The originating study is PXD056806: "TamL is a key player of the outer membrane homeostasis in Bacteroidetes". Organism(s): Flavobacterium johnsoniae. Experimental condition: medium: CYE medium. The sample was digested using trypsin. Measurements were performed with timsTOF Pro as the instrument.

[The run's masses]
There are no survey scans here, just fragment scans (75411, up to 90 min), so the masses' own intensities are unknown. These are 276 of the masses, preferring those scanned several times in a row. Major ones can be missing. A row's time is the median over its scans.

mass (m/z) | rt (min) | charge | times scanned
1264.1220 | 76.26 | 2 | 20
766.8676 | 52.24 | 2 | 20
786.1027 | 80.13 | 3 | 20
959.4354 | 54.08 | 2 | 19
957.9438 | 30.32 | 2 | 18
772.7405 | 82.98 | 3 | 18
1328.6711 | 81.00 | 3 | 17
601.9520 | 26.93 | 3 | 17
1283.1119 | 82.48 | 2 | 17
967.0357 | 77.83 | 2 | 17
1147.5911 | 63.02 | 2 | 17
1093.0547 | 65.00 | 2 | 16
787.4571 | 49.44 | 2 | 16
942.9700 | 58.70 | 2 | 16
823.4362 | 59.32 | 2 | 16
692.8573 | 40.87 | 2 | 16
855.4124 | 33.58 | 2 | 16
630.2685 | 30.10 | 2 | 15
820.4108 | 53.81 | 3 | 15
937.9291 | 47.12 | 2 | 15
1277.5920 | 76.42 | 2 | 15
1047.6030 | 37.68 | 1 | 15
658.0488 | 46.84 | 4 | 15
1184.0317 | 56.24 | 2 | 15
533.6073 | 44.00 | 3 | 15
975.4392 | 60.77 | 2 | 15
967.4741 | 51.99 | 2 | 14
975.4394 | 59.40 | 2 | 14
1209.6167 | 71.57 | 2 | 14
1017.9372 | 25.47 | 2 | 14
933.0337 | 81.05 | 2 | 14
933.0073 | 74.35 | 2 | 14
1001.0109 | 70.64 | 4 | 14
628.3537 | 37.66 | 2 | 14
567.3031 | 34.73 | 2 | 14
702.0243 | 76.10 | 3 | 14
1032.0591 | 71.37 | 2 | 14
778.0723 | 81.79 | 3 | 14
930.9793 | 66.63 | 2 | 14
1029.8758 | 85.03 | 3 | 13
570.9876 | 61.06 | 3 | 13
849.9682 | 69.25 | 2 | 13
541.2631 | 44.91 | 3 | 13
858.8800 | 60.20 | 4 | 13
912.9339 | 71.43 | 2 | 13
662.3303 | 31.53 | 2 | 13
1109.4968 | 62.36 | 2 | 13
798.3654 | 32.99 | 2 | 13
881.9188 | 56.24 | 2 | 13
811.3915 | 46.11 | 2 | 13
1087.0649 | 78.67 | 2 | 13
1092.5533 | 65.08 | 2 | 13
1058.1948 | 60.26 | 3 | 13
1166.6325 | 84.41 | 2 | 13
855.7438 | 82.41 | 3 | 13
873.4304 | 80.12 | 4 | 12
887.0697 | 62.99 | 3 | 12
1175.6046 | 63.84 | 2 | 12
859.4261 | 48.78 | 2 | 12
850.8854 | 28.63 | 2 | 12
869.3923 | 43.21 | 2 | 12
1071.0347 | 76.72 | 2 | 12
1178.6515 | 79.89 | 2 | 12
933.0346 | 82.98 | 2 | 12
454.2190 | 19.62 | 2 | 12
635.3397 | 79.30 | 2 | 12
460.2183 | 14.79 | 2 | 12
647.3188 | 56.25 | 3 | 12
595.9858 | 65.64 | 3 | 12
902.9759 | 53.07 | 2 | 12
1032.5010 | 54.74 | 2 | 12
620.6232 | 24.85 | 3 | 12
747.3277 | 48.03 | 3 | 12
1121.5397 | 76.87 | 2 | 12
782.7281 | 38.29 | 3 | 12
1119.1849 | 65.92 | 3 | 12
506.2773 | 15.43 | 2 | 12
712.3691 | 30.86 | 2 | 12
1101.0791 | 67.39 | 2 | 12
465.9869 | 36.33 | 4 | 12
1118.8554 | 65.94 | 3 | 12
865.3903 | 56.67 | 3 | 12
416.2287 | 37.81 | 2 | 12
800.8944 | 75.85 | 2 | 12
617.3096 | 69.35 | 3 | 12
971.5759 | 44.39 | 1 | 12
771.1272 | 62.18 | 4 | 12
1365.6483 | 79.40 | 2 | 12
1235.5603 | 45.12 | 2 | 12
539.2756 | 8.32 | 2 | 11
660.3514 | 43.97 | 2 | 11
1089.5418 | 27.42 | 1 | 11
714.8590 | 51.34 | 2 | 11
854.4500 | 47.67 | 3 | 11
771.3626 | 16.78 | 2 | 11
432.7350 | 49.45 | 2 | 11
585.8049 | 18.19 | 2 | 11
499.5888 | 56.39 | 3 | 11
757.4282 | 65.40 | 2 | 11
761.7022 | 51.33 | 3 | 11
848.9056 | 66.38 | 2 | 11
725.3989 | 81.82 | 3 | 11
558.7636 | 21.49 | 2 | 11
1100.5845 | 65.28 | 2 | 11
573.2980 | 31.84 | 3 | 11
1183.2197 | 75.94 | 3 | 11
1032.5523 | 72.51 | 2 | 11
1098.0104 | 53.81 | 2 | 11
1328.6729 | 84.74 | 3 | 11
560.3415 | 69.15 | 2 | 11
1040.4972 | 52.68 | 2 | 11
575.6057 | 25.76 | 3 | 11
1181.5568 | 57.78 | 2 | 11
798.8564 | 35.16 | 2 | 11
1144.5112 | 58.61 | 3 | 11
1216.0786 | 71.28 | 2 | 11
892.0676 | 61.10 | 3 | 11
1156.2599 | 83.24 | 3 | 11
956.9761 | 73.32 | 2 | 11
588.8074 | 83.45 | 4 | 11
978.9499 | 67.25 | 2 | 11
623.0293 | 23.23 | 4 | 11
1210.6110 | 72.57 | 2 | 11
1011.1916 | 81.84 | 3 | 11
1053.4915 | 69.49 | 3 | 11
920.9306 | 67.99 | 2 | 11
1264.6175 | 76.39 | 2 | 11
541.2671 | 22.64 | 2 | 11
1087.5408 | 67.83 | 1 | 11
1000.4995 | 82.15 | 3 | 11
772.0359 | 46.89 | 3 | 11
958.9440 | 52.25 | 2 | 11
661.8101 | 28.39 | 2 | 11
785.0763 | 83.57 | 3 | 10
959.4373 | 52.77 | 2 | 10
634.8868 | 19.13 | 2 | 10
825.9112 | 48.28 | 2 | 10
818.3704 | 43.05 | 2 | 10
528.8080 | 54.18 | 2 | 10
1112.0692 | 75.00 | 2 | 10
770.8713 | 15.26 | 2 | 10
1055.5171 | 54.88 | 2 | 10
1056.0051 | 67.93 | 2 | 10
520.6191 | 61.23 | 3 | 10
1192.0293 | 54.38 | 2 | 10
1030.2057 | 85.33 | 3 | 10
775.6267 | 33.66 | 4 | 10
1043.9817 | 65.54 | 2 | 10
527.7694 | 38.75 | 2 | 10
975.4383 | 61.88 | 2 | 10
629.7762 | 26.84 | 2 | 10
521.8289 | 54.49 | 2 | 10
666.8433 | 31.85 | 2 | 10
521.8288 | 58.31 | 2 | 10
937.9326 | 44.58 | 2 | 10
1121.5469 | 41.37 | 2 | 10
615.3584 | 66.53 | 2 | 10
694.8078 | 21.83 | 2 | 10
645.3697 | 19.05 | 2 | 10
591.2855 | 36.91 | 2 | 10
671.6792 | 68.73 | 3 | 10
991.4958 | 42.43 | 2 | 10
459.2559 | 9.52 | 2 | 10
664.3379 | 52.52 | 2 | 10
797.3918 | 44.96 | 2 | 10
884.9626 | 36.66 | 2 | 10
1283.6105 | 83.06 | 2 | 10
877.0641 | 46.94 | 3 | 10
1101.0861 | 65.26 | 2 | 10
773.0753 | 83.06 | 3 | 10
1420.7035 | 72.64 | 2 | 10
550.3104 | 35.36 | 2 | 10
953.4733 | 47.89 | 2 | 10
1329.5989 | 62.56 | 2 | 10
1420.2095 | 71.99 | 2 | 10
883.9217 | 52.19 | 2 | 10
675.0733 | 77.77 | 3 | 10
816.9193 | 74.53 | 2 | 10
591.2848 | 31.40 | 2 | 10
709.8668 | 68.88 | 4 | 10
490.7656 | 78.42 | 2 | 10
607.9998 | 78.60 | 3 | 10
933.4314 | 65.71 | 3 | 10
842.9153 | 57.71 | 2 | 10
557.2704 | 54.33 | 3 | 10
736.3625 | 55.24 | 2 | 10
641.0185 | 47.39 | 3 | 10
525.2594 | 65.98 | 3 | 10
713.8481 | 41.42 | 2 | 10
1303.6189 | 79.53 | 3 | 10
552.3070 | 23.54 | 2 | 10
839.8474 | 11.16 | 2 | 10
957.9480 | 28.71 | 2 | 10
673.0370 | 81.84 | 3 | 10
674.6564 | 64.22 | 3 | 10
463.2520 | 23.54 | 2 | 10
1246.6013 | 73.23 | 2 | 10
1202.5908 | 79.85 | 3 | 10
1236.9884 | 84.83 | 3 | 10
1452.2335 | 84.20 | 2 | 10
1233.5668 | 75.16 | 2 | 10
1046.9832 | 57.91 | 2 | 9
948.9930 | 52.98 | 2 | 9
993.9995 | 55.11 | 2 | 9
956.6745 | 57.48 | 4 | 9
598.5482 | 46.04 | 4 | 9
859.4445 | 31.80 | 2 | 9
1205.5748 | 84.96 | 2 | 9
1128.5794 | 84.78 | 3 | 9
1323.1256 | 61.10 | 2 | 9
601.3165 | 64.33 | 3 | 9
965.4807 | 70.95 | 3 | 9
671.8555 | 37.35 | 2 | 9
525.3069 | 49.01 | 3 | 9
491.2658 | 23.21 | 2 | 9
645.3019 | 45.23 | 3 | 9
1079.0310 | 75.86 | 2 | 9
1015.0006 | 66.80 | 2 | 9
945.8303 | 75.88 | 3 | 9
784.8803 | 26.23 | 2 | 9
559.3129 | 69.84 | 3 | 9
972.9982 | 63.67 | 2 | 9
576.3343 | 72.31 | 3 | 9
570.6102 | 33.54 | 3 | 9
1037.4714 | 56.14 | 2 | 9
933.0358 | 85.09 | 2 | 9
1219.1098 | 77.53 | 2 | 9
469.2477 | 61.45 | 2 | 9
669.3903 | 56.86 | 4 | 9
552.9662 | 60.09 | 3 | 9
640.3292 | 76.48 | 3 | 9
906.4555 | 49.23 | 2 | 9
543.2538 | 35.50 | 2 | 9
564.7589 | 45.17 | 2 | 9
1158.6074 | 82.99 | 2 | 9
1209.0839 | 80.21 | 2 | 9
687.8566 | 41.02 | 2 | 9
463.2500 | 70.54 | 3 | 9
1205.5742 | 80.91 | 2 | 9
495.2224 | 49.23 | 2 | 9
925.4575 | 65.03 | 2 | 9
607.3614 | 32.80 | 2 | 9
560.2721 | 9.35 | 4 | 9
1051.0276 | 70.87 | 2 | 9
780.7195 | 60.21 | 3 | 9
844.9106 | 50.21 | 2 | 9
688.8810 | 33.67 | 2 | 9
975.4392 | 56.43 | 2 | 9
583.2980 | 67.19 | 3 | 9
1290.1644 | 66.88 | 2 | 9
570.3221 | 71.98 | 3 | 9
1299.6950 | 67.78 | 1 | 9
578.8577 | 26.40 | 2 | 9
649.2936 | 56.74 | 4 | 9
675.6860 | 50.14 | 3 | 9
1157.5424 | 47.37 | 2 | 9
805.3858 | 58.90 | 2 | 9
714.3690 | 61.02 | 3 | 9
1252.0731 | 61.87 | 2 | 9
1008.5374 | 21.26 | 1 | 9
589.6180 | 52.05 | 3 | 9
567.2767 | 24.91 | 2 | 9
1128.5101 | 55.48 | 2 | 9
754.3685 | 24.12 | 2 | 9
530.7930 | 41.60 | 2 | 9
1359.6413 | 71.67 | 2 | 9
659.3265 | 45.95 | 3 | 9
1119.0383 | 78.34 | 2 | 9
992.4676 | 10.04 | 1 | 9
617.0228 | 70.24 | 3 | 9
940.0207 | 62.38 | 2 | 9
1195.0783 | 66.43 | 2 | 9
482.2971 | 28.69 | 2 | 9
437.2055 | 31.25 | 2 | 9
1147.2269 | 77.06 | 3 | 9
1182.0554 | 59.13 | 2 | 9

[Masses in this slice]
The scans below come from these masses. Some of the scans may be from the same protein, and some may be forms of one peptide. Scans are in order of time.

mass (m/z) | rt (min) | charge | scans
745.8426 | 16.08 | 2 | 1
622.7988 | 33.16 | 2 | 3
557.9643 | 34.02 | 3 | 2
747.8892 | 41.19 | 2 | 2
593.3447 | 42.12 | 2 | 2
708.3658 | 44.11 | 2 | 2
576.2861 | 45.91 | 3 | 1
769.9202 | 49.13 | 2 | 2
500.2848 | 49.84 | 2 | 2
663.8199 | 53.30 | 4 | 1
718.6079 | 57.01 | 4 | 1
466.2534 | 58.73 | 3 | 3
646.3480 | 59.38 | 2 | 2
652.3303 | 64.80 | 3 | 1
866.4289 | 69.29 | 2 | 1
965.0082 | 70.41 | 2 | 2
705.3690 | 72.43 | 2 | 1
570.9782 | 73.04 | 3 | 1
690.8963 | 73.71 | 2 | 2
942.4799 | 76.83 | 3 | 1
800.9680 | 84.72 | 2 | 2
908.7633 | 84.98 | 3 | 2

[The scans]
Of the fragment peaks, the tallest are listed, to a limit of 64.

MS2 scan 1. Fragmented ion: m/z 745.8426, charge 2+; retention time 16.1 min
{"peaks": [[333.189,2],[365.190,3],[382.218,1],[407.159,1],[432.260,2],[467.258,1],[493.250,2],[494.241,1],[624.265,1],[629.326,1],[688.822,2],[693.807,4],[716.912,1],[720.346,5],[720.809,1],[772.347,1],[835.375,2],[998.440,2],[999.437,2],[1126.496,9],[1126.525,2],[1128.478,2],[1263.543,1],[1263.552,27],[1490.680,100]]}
ID: NLHQYDC(+57.02)QVTGR [0.99]
Source protein: Peptidoglycan hydrolase (Fjoh_1913, A5FIM2)
Peak identities:
333.189 → y_3
365.190 → b_3
407.159 → internal QYD
432.260 → y_4
493.250 → b_4
688.822 → y_11(2+)
720.346 → y_6
835.375 → y_7
998.440 → y_8
999.437 → y_8 M+1
1126.496 → y_9
1263.552 → y_10
1490.680 → precursor

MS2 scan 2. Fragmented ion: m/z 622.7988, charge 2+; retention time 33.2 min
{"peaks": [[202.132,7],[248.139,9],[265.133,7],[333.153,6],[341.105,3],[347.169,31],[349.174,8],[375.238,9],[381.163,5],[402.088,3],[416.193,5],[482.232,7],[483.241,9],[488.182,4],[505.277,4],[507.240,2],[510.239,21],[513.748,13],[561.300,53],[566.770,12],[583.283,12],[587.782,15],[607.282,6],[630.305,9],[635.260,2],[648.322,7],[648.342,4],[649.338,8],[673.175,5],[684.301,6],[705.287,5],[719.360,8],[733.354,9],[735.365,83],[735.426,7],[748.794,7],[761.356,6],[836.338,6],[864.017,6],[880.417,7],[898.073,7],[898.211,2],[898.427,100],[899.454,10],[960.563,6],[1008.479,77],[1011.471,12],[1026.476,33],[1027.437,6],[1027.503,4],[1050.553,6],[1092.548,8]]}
ID: AFQYSSGELSR [0.99]
Source protein: Fructose-1,6-bisphosphatase class 1 (fbp, A5FMJ5)
Peak identities:
347.169 → b_3
375.238 → y_3
510.239 → b_4
513.748 → y_9(2+)
561.300 → y_5
648.322 → y_6
684.301 → b_6
735.365 → y_7
880.417 → y_8-18
898.427 → y_8
1008.479 → y_9-18
1026.476 → y_9

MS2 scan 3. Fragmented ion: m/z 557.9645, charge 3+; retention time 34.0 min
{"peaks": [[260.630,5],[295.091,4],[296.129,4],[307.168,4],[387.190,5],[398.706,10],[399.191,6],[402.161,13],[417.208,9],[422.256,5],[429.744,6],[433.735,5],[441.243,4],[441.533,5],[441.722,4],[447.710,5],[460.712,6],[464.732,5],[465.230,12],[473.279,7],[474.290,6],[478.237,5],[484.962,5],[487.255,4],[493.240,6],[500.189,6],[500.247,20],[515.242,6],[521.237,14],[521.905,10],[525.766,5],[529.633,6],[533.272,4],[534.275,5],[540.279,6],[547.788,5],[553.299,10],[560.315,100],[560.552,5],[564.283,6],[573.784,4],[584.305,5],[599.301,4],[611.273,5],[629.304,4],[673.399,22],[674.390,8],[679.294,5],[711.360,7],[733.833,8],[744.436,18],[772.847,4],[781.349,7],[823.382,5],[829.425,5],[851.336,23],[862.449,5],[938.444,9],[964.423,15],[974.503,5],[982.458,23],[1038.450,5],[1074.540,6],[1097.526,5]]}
ID: QKNNLTDNAISIGQR [0.99]
Source protein: Peptidoglycan hydrolase (Fjoh_1913, A5FIM2)
Peak identities:
398.706 → b_7-18(2+)
399.191 → b_7-17(2+)
402.161 → internal TDNA
429.744 → y_8(2+)
464.732 → b_8(2+)
473.279 → y_4
487.255 → y_9(2+)
500.247 → b_9(2+)
547.788 → b_10-18(2+)
560.315 → y_5
673.399 → y_6
744.436 → y_7
982.458 → b_9-17
1074.540 → y_10

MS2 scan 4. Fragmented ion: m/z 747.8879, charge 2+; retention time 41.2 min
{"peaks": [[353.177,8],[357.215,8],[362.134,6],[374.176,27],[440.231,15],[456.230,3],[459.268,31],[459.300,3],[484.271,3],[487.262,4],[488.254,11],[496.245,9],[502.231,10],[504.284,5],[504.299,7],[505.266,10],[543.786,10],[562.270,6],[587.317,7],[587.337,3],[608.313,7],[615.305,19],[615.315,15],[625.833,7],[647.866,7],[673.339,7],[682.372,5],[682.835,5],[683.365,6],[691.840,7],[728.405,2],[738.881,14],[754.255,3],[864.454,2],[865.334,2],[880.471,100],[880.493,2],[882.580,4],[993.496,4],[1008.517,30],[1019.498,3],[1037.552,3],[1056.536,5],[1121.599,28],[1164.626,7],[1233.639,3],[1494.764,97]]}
ID: IMEIQPTELHQR [0.99]
Source protein: Fructose-1,6-bisphosphatase class 1 (fbp, A5FMJ5)
Peak identities:
374.176 → b_3
440.231 → y_3
459.268 → a_4
487.262 → b_4
496.245 → y_8-17(2+)
502.231 → internal MEIQ
615.315 → b_5
625.833 → y_10(2+)
682.372 → y_5
682.835 → y_11-17(2+)
738.881 → precursor-18(2+)
880.471 → y_7
1008.517 → y_8
1037.552 → b_9-18
1121.599 → y_9
1233.639 → y_10-17

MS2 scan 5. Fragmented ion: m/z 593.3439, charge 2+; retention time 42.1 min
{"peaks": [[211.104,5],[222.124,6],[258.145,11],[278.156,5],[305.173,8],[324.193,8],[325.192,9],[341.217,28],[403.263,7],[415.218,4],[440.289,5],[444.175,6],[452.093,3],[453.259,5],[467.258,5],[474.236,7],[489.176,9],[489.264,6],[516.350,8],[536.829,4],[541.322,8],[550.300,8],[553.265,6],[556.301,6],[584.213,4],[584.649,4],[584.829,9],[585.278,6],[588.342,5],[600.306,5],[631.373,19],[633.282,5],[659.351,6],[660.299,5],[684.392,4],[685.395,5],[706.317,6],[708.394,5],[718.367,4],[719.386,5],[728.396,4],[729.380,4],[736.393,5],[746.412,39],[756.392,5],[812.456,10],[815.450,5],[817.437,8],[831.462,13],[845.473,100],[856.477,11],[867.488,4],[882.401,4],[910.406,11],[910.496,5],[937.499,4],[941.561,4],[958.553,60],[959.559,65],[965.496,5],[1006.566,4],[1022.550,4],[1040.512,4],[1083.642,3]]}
ID: NLLVDDLKQK [0.99]
Source protein: Peptidoglycan hydrolase (Fjoh_1913, A5FIM2)
Peak identities:
211.104 → b_2-17
258.145 → y_2-17
324.193 → b_3-17
341.217 → b_3
403.263 → y_3
440.289 → b_4
516.350 → y_4
584.829 → precursor-17(2+)
631.373 → y_5
728.396 → y_6-18
729.380 → y_6-17
746.412 → y_6
845.473 → y_7
958.553 → y_8
959.559 → y_8 M+1
1022.550 → b_9-17

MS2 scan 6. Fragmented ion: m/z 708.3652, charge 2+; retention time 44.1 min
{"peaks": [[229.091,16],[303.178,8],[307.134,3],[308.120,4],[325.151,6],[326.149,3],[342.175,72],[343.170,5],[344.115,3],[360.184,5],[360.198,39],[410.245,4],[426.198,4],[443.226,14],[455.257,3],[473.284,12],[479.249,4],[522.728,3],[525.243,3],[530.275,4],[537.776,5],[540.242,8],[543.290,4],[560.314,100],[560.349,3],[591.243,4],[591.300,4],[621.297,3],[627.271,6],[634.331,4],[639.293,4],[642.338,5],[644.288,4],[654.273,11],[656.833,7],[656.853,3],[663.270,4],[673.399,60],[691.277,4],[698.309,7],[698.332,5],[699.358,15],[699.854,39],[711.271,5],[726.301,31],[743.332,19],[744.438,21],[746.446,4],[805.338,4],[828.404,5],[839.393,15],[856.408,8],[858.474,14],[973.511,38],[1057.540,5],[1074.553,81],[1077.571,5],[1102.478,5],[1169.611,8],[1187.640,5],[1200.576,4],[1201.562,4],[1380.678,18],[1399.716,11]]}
Compared with scan 3, this peptide measures about 256.16 Da lighter. The peaks in common include scan 3's y_4, y_5, y_6, y_7 and y_10.
ID: NNLTDNAISIGQR [0.99]
Source protein: Peptidoglycan hydrolase (Fjoh_1913, A5FIM2)
Peak identities:
229.091 → b_2
303.178 → y_2
325.151 → b_3-17
342.175 → b_3
343.170 → y_3-17
360.198 → y_3
426.198 → b_4-17
443.226 → b_4
473.284 → y_4
537.776 → y_10(2+)
540.242 → b_5-18
543.290 → y_5-17
560.314 → y_5
642.338 → y_12-18(2+)
654.273 → b_6-18
673.399 → y_6
699.358 → precursor-18(2+)
699.854 → precursor-17(2+)
726.301 → b_7-17
743.332 → b_7
744.438 → y_7
839.393 → b_8-17
856.408 → b_8
858.474 → y_8
973.511 → y_9
1057.540 → y_10-17
1074.553 → y_10
1169.611 → y_11-18
1187.640 → y_11

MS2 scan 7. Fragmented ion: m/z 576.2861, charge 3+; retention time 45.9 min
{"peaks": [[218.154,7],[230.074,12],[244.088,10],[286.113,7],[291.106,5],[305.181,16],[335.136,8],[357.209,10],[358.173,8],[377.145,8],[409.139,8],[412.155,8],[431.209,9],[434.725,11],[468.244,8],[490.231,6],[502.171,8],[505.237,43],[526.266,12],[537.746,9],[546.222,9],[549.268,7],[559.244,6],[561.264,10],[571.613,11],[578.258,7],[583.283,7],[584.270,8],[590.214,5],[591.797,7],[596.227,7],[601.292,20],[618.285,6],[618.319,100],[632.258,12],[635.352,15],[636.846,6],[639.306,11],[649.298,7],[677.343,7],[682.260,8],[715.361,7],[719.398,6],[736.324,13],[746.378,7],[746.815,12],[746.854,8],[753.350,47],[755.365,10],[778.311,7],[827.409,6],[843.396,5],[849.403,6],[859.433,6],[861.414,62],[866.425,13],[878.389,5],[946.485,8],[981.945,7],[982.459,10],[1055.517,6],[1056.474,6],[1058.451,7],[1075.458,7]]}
ID: KDNFIQDINNGYSAK [0.99]
Source protein: Helicase HerA-like C-terminal domain-containing protein (SAMN05444388_11114, A0A1M5T770)
Peak identities:
218.154 → y_2
230.074 → internal DN
286.113 → internal NNG
305.181 → y_3
335.136 → internal NGY
358.173 → b_3
377.145 → internal DNF
431.209 → b_7(2+)
468.244 → y_4
490.231 → internal DNFI
505.237 → b_4
601.292 → b_5-17
618.319 → b_5
639.306 → y_6
736.324 → y_7-17
746.378 → b_6
753.350 → y_7
755.365 → b_13(2+)
843.396 → b_7-18
849.403 → y_8-17
861.414 → b_7
866.425 → y_8

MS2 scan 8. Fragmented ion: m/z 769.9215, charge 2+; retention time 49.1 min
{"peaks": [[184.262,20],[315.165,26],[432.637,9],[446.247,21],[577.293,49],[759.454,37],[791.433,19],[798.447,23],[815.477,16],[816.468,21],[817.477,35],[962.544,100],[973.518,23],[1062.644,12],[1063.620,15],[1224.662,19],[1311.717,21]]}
ID: NISYVFGGAQNLKK [0.90]
Source protein: Polysaccharide biosynthesis protein (Fjoh_0345, A5FN40)
Peak identities:
315.165 → b_3
577.293 → b_5
798.447 → y_8-17
815.477 → y_8
962.544 → y_9
1224.662 → y_11
1311.717 → y_12

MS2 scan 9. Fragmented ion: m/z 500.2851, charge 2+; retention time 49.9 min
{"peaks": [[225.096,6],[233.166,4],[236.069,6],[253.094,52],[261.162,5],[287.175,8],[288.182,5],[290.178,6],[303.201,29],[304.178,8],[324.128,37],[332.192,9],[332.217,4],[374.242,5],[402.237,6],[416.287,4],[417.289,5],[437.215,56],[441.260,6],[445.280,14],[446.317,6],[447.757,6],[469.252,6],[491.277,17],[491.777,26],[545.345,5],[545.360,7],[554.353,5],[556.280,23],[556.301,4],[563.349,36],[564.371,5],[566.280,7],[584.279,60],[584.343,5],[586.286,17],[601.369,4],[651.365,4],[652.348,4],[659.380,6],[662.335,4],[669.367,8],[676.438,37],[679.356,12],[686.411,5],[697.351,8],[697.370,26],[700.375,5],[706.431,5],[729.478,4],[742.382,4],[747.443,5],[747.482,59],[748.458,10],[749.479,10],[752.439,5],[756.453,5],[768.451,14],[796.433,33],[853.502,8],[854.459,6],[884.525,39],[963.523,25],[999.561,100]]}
ID: DHALFLVGK [0.99]
Source protein: Peptidoglycan hydrolase (Fjoh_1913, A5FIM2)
Peak identities:
225.096 → a_2
253.094 → b_2
303.201 → y_3
324.128 → b_3
374.242 → y_7(2+)
416.287 → y_4
437.215 → b_4
445.280 → internal ALFL
469.252 → internal HALF
491.277 → precursor-18(2+)
491.777 → precursor-17(2+)
563.349 → y_5
566.280 → b_5-18
584.279 → b_5
669.367 → a_6
676.438 → y_6
679.356 → b_6-18
697.370 → b_6
747.482 → y_7
796.433 → b_7
884.525 → y_8
999.561 → precursor

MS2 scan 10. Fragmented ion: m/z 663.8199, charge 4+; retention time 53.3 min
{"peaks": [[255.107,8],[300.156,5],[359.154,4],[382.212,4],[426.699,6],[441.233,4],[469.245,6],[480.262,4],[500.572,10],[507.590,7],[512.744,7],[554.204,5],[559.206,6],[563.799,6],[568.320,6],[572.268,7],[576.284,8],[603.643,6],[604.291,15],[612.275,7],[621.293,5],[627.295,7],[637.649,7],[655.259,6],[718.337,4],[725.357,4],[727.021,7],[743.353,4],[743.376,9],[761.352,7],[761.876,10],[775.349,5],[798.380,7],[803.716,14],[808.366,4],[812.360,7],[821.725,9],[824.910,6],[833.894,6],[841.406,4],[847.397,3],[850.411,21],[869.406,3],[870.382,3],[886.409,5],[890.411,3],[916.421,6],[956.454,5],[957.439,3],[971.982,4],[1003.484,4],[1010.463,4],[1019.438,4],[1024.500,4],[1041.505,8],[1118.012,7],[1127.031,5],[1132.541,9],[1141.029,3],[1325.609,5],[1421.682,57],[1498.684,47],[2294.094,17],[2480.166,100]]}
ID: TAADDRLPNSIPEEERDYYLER [0.90]
Source protein: succinate dehydrogenase (SAMN05444388_104260, A0A1M5MQF8)
Peak identities:
359.154 → b_4
512.744 → b_10-17(2+)
572.268 → y_8(2+)
612.275 → b_6-18
725.357 → b_7-18
727.021 → y_17(3+)
743.376 → b_7
803.716 → y_19(3+)
841.406 → y_13-17(2+)
1003.484 → y_16-17(2+)
1041.505 → b_10
1498.684 → y_11
2294.094 → y_18
2480.166 → y_20

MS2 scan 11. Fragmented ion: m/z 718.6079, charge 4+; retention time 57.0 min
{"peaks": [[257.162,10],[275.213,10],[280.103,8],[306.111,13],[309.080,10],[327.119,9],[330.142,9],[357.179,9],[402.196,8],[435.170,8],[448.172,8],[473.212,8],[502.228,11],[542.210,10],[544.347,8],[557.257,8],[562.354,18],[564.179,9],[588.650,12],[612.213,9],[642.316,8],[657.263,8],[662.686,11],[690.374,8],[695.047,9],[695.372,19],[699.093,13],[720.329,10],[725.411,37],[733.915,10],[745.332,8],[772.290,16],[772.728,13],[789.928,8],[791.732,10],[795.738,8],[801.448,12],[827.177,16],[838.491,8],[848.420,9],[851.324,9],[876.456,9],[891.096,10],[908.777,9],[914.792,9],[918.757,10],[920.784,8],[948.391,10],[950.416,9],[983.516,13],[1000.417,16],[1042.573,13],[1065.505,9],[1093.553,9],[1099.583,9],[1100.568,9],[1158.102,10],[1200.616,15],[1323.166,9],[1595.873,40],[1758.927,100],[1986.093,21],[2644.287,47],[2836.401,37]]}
ID: INMNSNDPNLYEVQKGDTLYSISKK [0.99]
Source protein: Peptidoglycan hydrolase (Fjoh_1913, A5FIM2)
Peak identities:
257.162 → internal QK
357.179 → internal EVQ
402.196 → internal KGDT
473.212 → b_4
544.347 → y_5-18
562.354 → y_5
657.263 → b_6-17
662.686 → y_17(3+)
695.047 → y_18(3+)
725.411 → y_6
733.915 → y_13(2+)
772.290 → b_7-17
789.928 → y_14-17(2+)
838.491 → y_7
1000.417 → b_9
1065.505 → b_19-17(2+)
1099.583 → y_19(2+)
1595.873 → y_14
1758.927 → y_15
1986.093 → y_17
2644.287 → y_23

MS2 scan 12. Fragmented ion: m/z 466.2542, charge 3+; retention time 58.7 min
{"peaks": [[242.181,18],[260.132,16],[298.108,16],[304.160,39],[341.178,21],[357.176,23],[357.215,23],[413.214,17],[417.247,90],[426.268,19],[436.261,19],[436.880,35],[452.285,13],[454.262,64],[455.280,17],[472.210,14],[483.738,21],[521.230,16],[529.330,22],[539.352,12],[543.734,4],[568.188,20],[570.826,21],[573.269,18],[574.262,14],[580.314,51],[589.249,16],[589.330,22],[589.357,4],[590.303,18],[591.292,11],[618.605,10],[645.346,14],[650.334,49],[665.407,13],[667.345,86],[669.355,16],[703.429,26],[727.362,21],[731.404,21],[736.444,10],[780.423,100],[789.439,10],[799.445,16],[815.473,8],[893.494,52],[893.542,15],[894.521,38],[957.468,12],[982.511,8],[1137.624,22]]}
ID: YPDKLISYIER [0.99]
Source protein: Peptidoglycan hydrolase (Fjoh_1913, A5FIM2)
Peak identities:
304.160 → y_2
357.215 → internal DKL
417.247 → y_3
580.314 → y_4
667.345 → y_5
780.423 → y_6
799.445 → b_7-18
893.494 → y_7

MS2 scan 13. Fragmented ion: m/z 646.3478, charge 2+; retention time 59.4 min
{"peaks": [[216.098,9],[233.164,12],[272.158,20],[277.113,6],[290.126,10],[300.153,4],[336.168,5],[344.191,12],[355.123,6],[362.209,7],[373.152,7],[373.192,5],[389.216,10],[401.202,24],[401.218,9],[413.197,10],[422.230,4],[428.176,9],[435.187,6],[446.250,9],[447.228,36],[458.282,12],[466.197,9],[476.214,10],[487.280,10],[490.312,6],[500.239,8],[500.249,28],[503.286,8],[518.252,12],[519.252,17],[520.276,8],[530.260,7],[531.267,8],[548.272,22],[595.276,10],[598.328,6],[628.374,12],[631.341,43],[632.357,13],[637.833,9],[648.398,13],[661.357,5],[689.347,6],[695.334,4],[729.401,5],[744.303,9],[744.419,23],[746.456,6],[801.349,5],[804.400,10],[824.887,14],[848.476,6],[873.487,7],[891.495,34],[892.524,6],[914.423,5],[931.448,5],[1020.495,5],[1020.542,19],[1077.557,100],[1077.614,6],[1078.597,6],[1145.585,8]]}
ID: TLGEFIIENQK [0.99]
Source protein: Fructose-1,6-bisphosphatase class 1 (fbp, A5FMJ5)
Peak identities:
272.158 → b_3
300.153 → internal LGE
389.216 → y_3
401.202 → b_4
446.250 → y_7(2+)
500.249 → y_4-18
503.286 → internal EFII
518.252 → y_4
520.276 → a_5
530.260 → b_5-18
548.272 → b_5
631.341 → y_5
637.833 → precursor-17(2+)
661.357 → b_6
744.419 → y_6
873.487 → y_7-18
891.495 → y_7
1020.542 → y_8
1077.557 → y_9
1145.585 → b_10

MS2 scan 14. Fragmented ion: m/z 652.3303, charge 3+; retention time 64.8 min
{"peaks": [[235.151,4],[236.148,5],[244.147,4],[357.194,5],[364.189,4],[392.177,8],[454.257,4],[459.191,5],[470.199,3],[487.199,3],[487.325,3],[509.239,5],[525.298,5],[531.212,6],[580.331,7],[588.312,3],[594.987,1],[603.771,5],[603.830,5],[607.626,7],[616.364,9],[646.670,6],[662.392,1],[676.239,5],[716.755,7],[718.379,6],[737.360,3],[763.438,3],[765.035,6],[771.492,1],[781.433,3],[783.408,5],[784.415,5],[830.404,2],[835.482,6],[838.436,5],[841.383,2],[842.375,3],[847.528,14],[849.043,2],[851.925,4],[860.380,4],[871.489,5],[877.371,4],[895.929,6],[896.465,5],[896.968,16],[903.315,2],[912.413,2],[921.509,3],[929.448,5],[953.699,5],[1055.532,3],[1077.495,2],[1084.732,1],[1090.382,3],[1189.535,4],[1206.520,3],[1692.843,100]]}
ID: YVEEIDRESAFEILNK [0.99]
Source protein: Helicase HerA-like C-terminal domain-containing protein (SAMN05444388_11114, A0A1M5T770)
Peak identities:
364.189 → a_3
392.177 → b_3
487.325 → y_4
509.239 → b_8-17(2+)
603.830 → y_10(2+)
616.364 → y_5
763.438 → y_6
895.929 → b_15-18(2+)
896.465 → y_15(2+)
921.509 → y_8
1692.843 → y_14

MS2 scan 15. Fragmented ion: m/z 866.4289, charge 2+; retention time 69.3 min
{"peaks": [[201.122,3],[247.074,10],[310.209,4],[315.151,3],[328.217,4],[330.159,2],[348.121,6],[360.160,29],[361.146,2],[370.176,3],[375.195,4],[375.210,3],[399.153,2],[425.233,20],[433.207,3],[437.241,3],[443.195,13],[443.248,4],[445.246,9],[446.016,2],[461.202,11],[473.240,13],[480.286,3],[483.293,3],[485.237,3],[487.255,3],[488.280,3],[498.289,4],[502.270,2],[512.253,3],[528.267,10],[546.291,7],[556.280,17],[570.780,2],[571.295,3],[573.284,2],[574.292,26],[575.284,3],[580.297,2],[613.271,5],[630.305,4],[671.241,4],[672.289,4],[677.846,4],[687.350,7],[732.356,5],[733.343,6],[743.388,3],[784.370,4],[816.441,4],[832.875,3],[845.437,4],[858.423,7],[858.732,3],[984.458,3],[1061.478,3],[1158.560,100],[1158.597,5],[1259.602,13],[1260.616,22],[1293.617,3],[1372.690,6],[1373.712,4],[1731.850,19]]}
ID: MDILTPSEIDEINNK [0.99]
Source protein: Helicase HerA-like C-terminal domain-containing protein (SAMN05444388_11114, A0A1M5T770)
Peak identities:
247.074 → b_2
360.160 → b_3
375.195 → y_3
443.248 → internal DILT
445.246 → a_4
473.240 → b_4
488.280 → y_4
546.291 → a_5
556.280 → b_5-18
570.780 → y_10-18(2+)
574.292 → b_5
630.305 → y_11(2+)
677.846 → y_12-18(2+)
732.356 → y_6
743.388 → y_13(2+)
845.437 → y_7
1158.560 → y_10
1259.602 → y_11
1372.690 → y_12
1731.850 → precursor

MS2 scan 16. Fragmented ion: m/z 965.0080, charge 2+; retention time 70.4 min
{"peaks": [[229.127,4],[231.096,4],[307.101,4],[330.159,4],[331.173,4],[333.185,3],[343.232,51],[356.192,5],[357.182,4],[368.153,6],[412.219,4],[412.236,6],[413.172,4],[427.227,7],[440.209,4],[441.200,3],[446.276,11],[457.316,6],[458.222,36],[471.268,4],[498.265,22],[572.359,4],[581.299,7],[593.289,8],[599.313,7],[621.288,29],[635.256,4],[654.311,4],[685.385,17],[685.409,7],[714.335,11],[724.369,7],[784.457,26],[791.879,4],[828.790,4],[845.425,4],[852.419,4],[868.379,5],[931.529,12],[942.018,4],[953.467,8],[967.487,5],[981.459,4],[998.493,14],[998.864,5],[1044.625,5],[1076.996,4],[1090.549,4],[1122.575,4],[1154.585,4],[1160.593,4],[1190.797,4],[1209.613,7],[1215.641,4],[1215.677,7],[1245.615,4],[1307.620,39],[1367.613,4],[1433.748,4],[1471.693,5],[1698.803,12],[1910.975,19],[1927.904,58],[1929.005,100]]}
ID: IQNAATDGNIFVNDIPVK [0.99]
Source protein: Pseudouridine synthase (SAMN05444388_10430, A0A1M5M353)
Peak identities:
343.232 → y_3
356.192 → b_3
427.227 → b_4
440.209 → internal NDIP
498.265 → b_5
581.299 → b_6-18
599.313 → b_6
685.385 → y_6
714.335 → b_7
784.457 → y_7
868.379 → b_9-17
931.529 → y_8
981.459 → b_10-17
998.493 → b_10
1044.625 → y_9
1215.677 → y_11
1929.005 → precursor

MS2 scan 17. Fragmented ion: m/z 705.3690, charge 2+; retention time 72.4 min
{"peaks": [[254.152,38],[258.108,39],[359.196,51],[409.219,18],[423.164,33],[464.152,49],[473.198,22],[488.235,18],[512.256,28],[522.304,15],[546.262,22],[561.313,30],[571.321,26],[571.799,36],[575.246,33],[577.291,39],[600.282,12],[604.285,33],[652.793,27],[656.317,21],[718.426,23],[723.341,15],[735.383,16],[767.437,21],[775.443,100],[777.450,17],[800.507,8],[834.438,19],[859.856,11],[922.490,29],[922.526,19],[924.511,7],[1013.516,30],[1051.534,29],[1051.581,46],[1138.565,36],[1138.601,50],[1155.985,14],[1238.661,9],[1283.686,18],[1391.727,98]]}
ID: ATVSEFGPVLFSR [0.90]
Source protein: Helicase HerA-like C-terminal domain-containing protein (SAMN05444388_11114, A0A1M5T770)
Peak identities:
254.152 → b_3-18
359.196 → b_4
409.219 → y_3
488.235 → b_5
522.304 → y_4
718.426 → y_6
775.443 → y_7
922.526 → y_8
1138.601 → y_10

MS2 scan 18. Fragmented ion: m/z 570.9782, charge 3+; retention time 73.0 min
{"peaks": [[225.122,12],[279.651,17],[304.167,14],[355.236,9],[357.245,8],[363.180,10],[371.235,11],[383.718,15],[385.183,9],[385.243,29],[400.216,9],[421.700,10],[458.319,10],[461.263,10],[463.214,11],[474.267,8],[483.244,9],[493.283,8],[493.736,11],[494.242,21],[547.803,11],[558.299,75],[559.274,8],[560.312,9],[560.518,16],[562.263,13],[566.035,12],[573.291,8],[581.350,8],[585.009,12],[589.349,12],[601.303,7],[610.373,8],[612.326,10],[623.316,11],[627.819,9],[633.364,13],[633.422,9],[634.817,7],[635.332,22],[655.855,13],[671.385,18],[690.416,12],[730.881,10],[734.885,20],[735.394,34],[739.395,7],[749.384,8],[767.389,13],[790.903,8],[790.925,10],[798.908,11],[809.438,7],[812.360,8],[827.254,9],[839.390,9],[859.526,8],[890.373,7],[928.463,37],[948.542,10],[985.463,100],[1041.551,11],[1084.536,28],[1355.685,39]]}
ID: IDKYLMYLIPNATR [0.90]
Source protein: Pseudouridine synthase (SAMN05444388_10430, A0A1M5M353)
Peak identities:
279.651 → y_5(2+)
474.267 → y_8(2+)
558.299 → y_5
633.364 → b_5
671.385 → y_6
790.903 → y_13-17(2+)
Another precursor seems to contribute: IQISALVPYHFHER/3 at m/z 570.64, with b_3 355.236, y_7 985.463, y_8 1084.536, y_11 1355.685

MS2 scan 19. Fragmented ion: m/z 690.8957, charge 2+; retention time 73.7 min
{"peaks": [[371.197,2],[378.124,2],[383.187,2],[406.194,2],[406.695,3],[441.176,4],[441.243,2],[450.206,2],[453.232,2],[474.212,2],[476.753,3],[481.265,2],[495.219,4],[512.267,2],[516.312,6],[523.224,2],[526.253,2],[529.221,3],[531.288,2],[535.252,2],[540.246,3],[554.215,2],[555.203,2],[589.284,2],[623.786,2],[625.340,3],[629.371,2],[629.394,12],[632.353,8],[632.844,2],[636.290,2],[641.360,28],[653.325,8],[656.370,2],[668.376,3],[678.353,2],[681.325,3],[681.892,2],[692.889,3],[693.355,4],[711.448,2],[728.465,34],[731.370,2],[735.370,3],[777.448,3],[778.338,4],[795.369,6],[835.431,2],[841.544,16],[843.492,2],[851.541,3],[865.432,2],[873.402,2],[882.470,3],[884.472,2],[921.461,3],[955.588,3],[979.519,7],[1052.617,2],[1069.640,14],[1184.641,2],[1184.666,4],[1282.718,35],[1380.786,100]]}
ID: VPDNNIVLEIVR [0.99]
Source protein: Threonylcarbamoyl-AMP synthase (BKM63_17730, A0A1J7BPT0)
Peak identities:
441.243 → internal NNIV
516.312 → y_4
523.224 → b_5-17
540.246 → b_5
629.394 → y_5
632.353 → y_11-18(2+)
632.844 → y_11-17(2+)
636.290 → b_6-17
641.360 → y_11(2+)
653.325 → b_6
681.892 → precursor-18(2+)
711.448 → y_6-17
728.465 → y_6
735.370 → b_7-17
841.544 → y_7
955.588 → y_8
1052.617 → y_9-17
1069.640 → y_9
1184.666 → y_10
1380.786 → precursor

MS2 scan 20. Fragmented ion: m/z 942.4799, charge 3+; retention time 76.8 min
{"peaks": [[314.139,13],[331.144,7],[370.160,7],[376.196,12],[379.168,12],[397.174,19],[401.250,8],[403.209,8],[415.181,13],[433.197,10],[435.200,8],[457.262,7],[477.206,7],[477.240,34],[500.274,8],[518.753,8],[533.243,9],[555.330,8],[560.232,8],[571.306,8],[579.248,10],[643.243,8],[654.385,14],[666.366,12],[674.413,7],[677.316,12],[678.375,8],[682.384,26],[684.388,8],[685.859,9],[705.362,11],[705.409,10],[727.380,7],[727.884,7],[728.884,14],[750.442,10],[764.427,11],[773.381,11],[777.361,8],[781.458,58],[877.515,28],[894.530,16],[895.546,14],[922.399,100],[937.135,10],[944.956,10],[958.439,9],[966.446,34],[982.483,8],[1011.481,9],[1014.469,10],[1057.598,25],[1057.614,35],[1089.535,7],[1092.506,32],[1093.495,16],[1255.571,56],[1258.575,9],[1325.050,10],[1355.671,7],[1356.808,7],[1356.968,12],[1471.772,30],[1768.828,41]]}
ID: VLQNGGLVIYPTDTVYGLGC(+57.02)DITNSR [0.90]
Source protein: Threonylcarbamoyl-AMP synthase (BKM63_17730, A0A1J7BPT0)
Peak identities:
331.144 → internal LGC(+57.02)
376.196 → y_3
415.181 → internal PTDT
433.197 → y_7(2+)
477.240 → y_4
677.316 → internal PTDTVY
682.384 → b_7
705.362 → y_6
764.427 → b_8-17
777.361 → y_14-17(2+)
781.458 → b_8
877.515 → b_9-17
894.530 → b_9
922.399 → y_8
966.446 → y_17(2+)
1014.469 → y_18-17(2+)
1057.598 → b_10
1092.506 → y_10
1255.571 → y_11
1471.772 → b_14
1768.828 → y_16

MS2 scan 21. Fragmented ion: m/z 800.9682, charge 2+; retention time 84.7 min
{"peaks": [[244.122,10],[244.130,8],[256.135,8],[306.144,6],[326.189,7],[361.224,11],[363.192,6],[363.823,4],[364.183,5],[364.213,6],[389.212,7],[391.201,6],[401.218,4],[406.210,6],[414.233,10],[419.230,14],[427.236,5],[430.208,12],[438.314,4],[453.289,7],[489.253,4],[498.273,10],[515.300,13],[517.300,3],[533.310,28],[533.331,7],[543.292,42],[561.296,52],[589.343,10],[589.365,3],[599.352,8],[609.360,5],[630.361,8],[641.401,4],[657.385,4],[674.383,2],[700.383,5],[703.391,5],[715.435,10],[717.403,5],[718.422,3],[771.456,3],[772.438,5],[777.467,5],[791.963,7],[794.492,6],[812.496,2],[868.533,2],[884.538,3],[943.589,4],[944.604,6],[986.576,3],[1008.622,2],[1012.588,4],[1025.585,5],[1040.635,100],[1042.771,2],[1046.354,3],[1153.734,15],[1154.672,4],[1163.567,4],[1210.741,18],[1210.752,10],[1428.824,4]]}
ID: TAAFGLPLLQLIDTK [0.99]
Source protein: ATP-dependent RNA helicase DeaD (SAMN05444388_110135, A0A1M5SU20)
Peak identities:
244.130 → b_3
363.192 → y_3
391.201 → b_4
430.208 → b_5-18
533.310 → a_6
543.292 → b_6-18
561.296 → b_6
589.365 → y_5
700.383 → y_6-17
717.403 → y_6
771.456 → b_8
791.963 → precursor-18(2+)
812.496 → y_7-18
884.538 → b_9
943.589 → y_8
1012.588 → b_10
1040.635 → y_9
1153.734 → y_10
1210.741 → y_11
1428.824 → y_13

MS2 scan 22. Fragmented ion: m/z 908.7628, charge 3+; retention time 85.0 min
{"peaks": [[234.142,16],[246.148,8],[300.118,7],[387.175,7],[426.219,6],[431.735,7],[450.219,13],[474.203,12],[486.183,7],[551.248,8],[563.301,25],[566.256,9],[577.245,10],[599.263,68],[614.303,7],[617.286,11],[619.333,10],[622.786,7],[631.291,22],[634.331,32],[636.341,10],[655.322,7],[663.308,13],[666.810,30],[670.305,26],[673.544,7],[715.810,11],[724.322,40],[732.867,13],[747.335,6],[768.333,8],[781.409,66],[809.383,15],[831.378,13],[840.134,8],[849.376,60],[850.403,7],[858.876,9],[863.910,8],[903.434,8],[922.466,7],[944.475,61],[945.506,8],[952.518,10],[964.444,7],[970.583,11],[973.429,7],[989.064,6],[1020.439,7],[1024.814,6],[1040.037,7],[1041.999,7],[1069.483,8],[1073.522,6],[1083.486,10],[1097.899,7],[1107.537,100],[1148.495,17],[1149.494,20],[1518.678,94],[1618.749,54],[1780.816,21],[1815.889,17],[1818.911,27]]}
ID: TPMGYLGEPSDIADAVYYFALSESK [0.90] or TPM(+15.99)GFLGEPSDIADAVYYFALSESK [0.05]
Another sequence also explains some of the peaks.
Source protein: Short-chain dehydrogenase/reductase SDR (Fjoh_1994, A5FIE3)
Peak identities under the best match:
234.142 → y_2
300.118 → internal PSD
387.175 → b_4
450.219 → y_4
474.203 → internal YYF
563.301 → y_5
599.263 → internal PSDIAD
634.331 → y_6
663.308 → b_6
781.409 → y_7
831.378 → b_8-18
849.376 → b_8
944.475 → y_8
1107.537 → y_9
1148.495 → b_11
1149.494 → b_11 M+1
1518.678 → b_15
1780.816 → b_17

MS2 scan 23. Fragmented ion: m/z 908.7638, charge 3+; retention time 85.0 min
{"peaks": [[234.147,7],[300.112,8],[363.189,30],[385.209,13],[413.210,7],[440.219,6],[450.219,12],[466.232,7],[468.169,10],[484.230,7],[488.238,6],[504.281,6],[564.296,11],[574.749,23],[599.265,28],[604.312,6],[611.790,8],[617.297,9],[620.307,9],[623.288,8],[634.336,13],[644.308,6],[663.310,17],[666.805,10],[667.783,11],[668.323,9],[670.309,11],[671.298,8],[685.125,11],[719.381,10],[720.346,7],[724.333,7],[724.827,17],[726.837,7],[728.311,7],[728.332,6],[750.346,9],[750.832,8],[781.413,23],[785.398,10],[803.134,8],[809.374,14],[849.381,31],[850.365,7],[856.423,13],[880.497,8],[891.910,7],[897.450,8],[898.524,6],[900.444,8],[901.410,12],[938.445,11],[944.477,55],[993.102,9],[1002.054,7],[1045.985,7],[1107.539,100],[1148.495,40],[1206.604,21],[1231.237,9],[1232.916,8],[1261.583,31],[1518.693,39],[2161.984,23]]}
ID: TPM(+15.99)GFLGEPSDIADAVYYFALSESK [0.60] or TPMGYLGEPSDIADAVYYFALSESK [0.15]
Source protein: a variant or close relative of Short-chain dehydrogenase/reductase SDR (Fjoh_1994, A5FIE3), if the peptide is right
Peak identities under the best match:
234.147 → y_2
363.189 → y_3
450.219 → y_4
599.265 → internal PSDIAD
634.336 → y_6
663.310 → b_6
720.346 → b_7
781.413 → y_7
849.381 → b_8
938.445 → y_17(2+)
944.477 → y_8
1107.539 → y_9
1148.495 → b_11
1206.604 → y_10
1261.583 → b_12
1518.693 → b_15
2161.984 → b_20

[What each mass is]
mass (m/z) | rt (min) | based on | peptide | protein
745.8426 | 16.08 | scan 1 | NLHQYDC(+57.02)QVTGR | Peptidoglycan hydrolase (A5FIM2)
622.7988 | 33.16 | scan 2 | AFQYSSGELSR | fbp
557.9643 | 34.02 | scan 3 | QKNNLTDNAISIGQR | Peptidoglycan hydrolase (A5FIM2)
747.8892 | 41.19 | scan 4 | IMEIQPTELHQR | fbp
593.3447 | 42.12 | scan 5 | NLLVDDLKQK | Peptidoglycan hydrolase (A5FIM2)
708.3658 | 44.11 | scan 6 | NNLTDNAISIGQR | Peptidoglycan hydrolase (A5FIM2)
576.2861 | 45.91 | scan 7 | KDNFIQDINNGYSAK | Helicase HerA-like C-terminal domain-containing protein (A0A1M5T770)
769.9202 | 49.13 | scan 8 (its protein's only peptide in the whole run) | NISYVFGGAQNLKK | Polysaccharide biosynthesis protein (A5FN40) (rests on one peptide)
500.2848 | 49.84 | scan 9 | DHALFLVGK | Peptidoglycan hydrolase (A5FIM2)
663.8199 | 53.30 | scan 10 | TAADDRLPNSIPEEERDYYLER | succinate dehydrogenase (A0A1M5MQF8)
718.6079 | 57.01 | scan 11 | INMNSNDPNLYEVQKGDTLYSISKK | Peptidoglycan hydrolase (A5FIM2)
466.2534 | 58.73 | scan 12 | YPDKLISYIER | Peptidoglycan hydrolase (A5FIM2)
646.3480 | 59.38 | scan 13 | TLGEFIIENQK | fbp
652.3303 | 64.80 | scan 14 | YVEEIDRESAFEILNK | Helicase HerA-like C-terminal domain-containing protein (A0A1M5T770)
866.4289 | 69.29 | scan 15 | MDILTPSEIDEINNK | Helicase HerA-like C-terminal domain-containing protein (A0A1M5T770)
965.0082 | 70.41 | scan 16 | IQNAATDGNIFVNDIPVK | Pseudouridine synthase (A0A1M5M353)
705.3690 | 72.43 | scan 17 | ATVSEFGPVLFSR | Helicase HerA-like C-terminal domain-containing protein (A0A1M5T770)
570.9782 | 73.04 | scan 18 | IDKYLMYLIPNATR | Pseudouridine synthase (A0A1M5M353)
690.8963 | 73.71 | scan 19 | VPDNNIVLEIVR | Threonylcarbamoyl-AMP synthase (A0A1J7BPT0)
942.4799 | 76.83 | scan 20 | VLQNGGLVIYPTDTVYGLGC(+57.02)DITNSR | Threonylcarbamoyl-AMP synthase (A0A1J7BPT0)
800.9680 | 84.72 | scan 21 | TAAFGLPLLQLIDTK | ATP-dependent RNA helicase DeaD (A0A1M5SU20)
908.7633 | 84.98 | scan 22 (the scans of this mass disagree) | TPMGYLGEPSDIADAVYYFALSESK | Short-chain dehydrogenase/reductase SDR (A5FIE3)

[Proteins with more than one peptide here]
- Scans 1, 3, 5, 6, 9, 11 and 12: 7 peptides of Peptidoglycan hydrolase (Fjoh_1913, A5FIM2). These scans cover residues 159-167, 199-209, 211-222, 246-270 and 272-294 of its 298 residues.
- Scans 2, 4 and 13: 3 peptides of Fructose-1,6-bisphosphatase class 1 (fbp, A5FMJ5). These scans cover residues 7-28 and 302-313 of its 334 residues.
- Scans 7, 14, 15 and 17: 4 peptides of Helicase HerA-like C-terminal domain-containing protein (SAMN05444388_11114, A0A1M5T770). These scans cover residues 4-18, 133-145, 411-425 and 432-447 of its 505 residues.
- Scans 16 and 18: 2 peptides of Pseudouridine synthase (SAMN05444388_10430, A0A1M5M353). These scans cover residues 32-45 and 48-65 of its 347 residues.
- Scans 19 and 20: 2 peptides of Threonylcarbamoyl-AMP synthase (BKM63_17730, A0A1J7BPT0). These scans cover residues 23-48 and 123-134 of its 206 residues.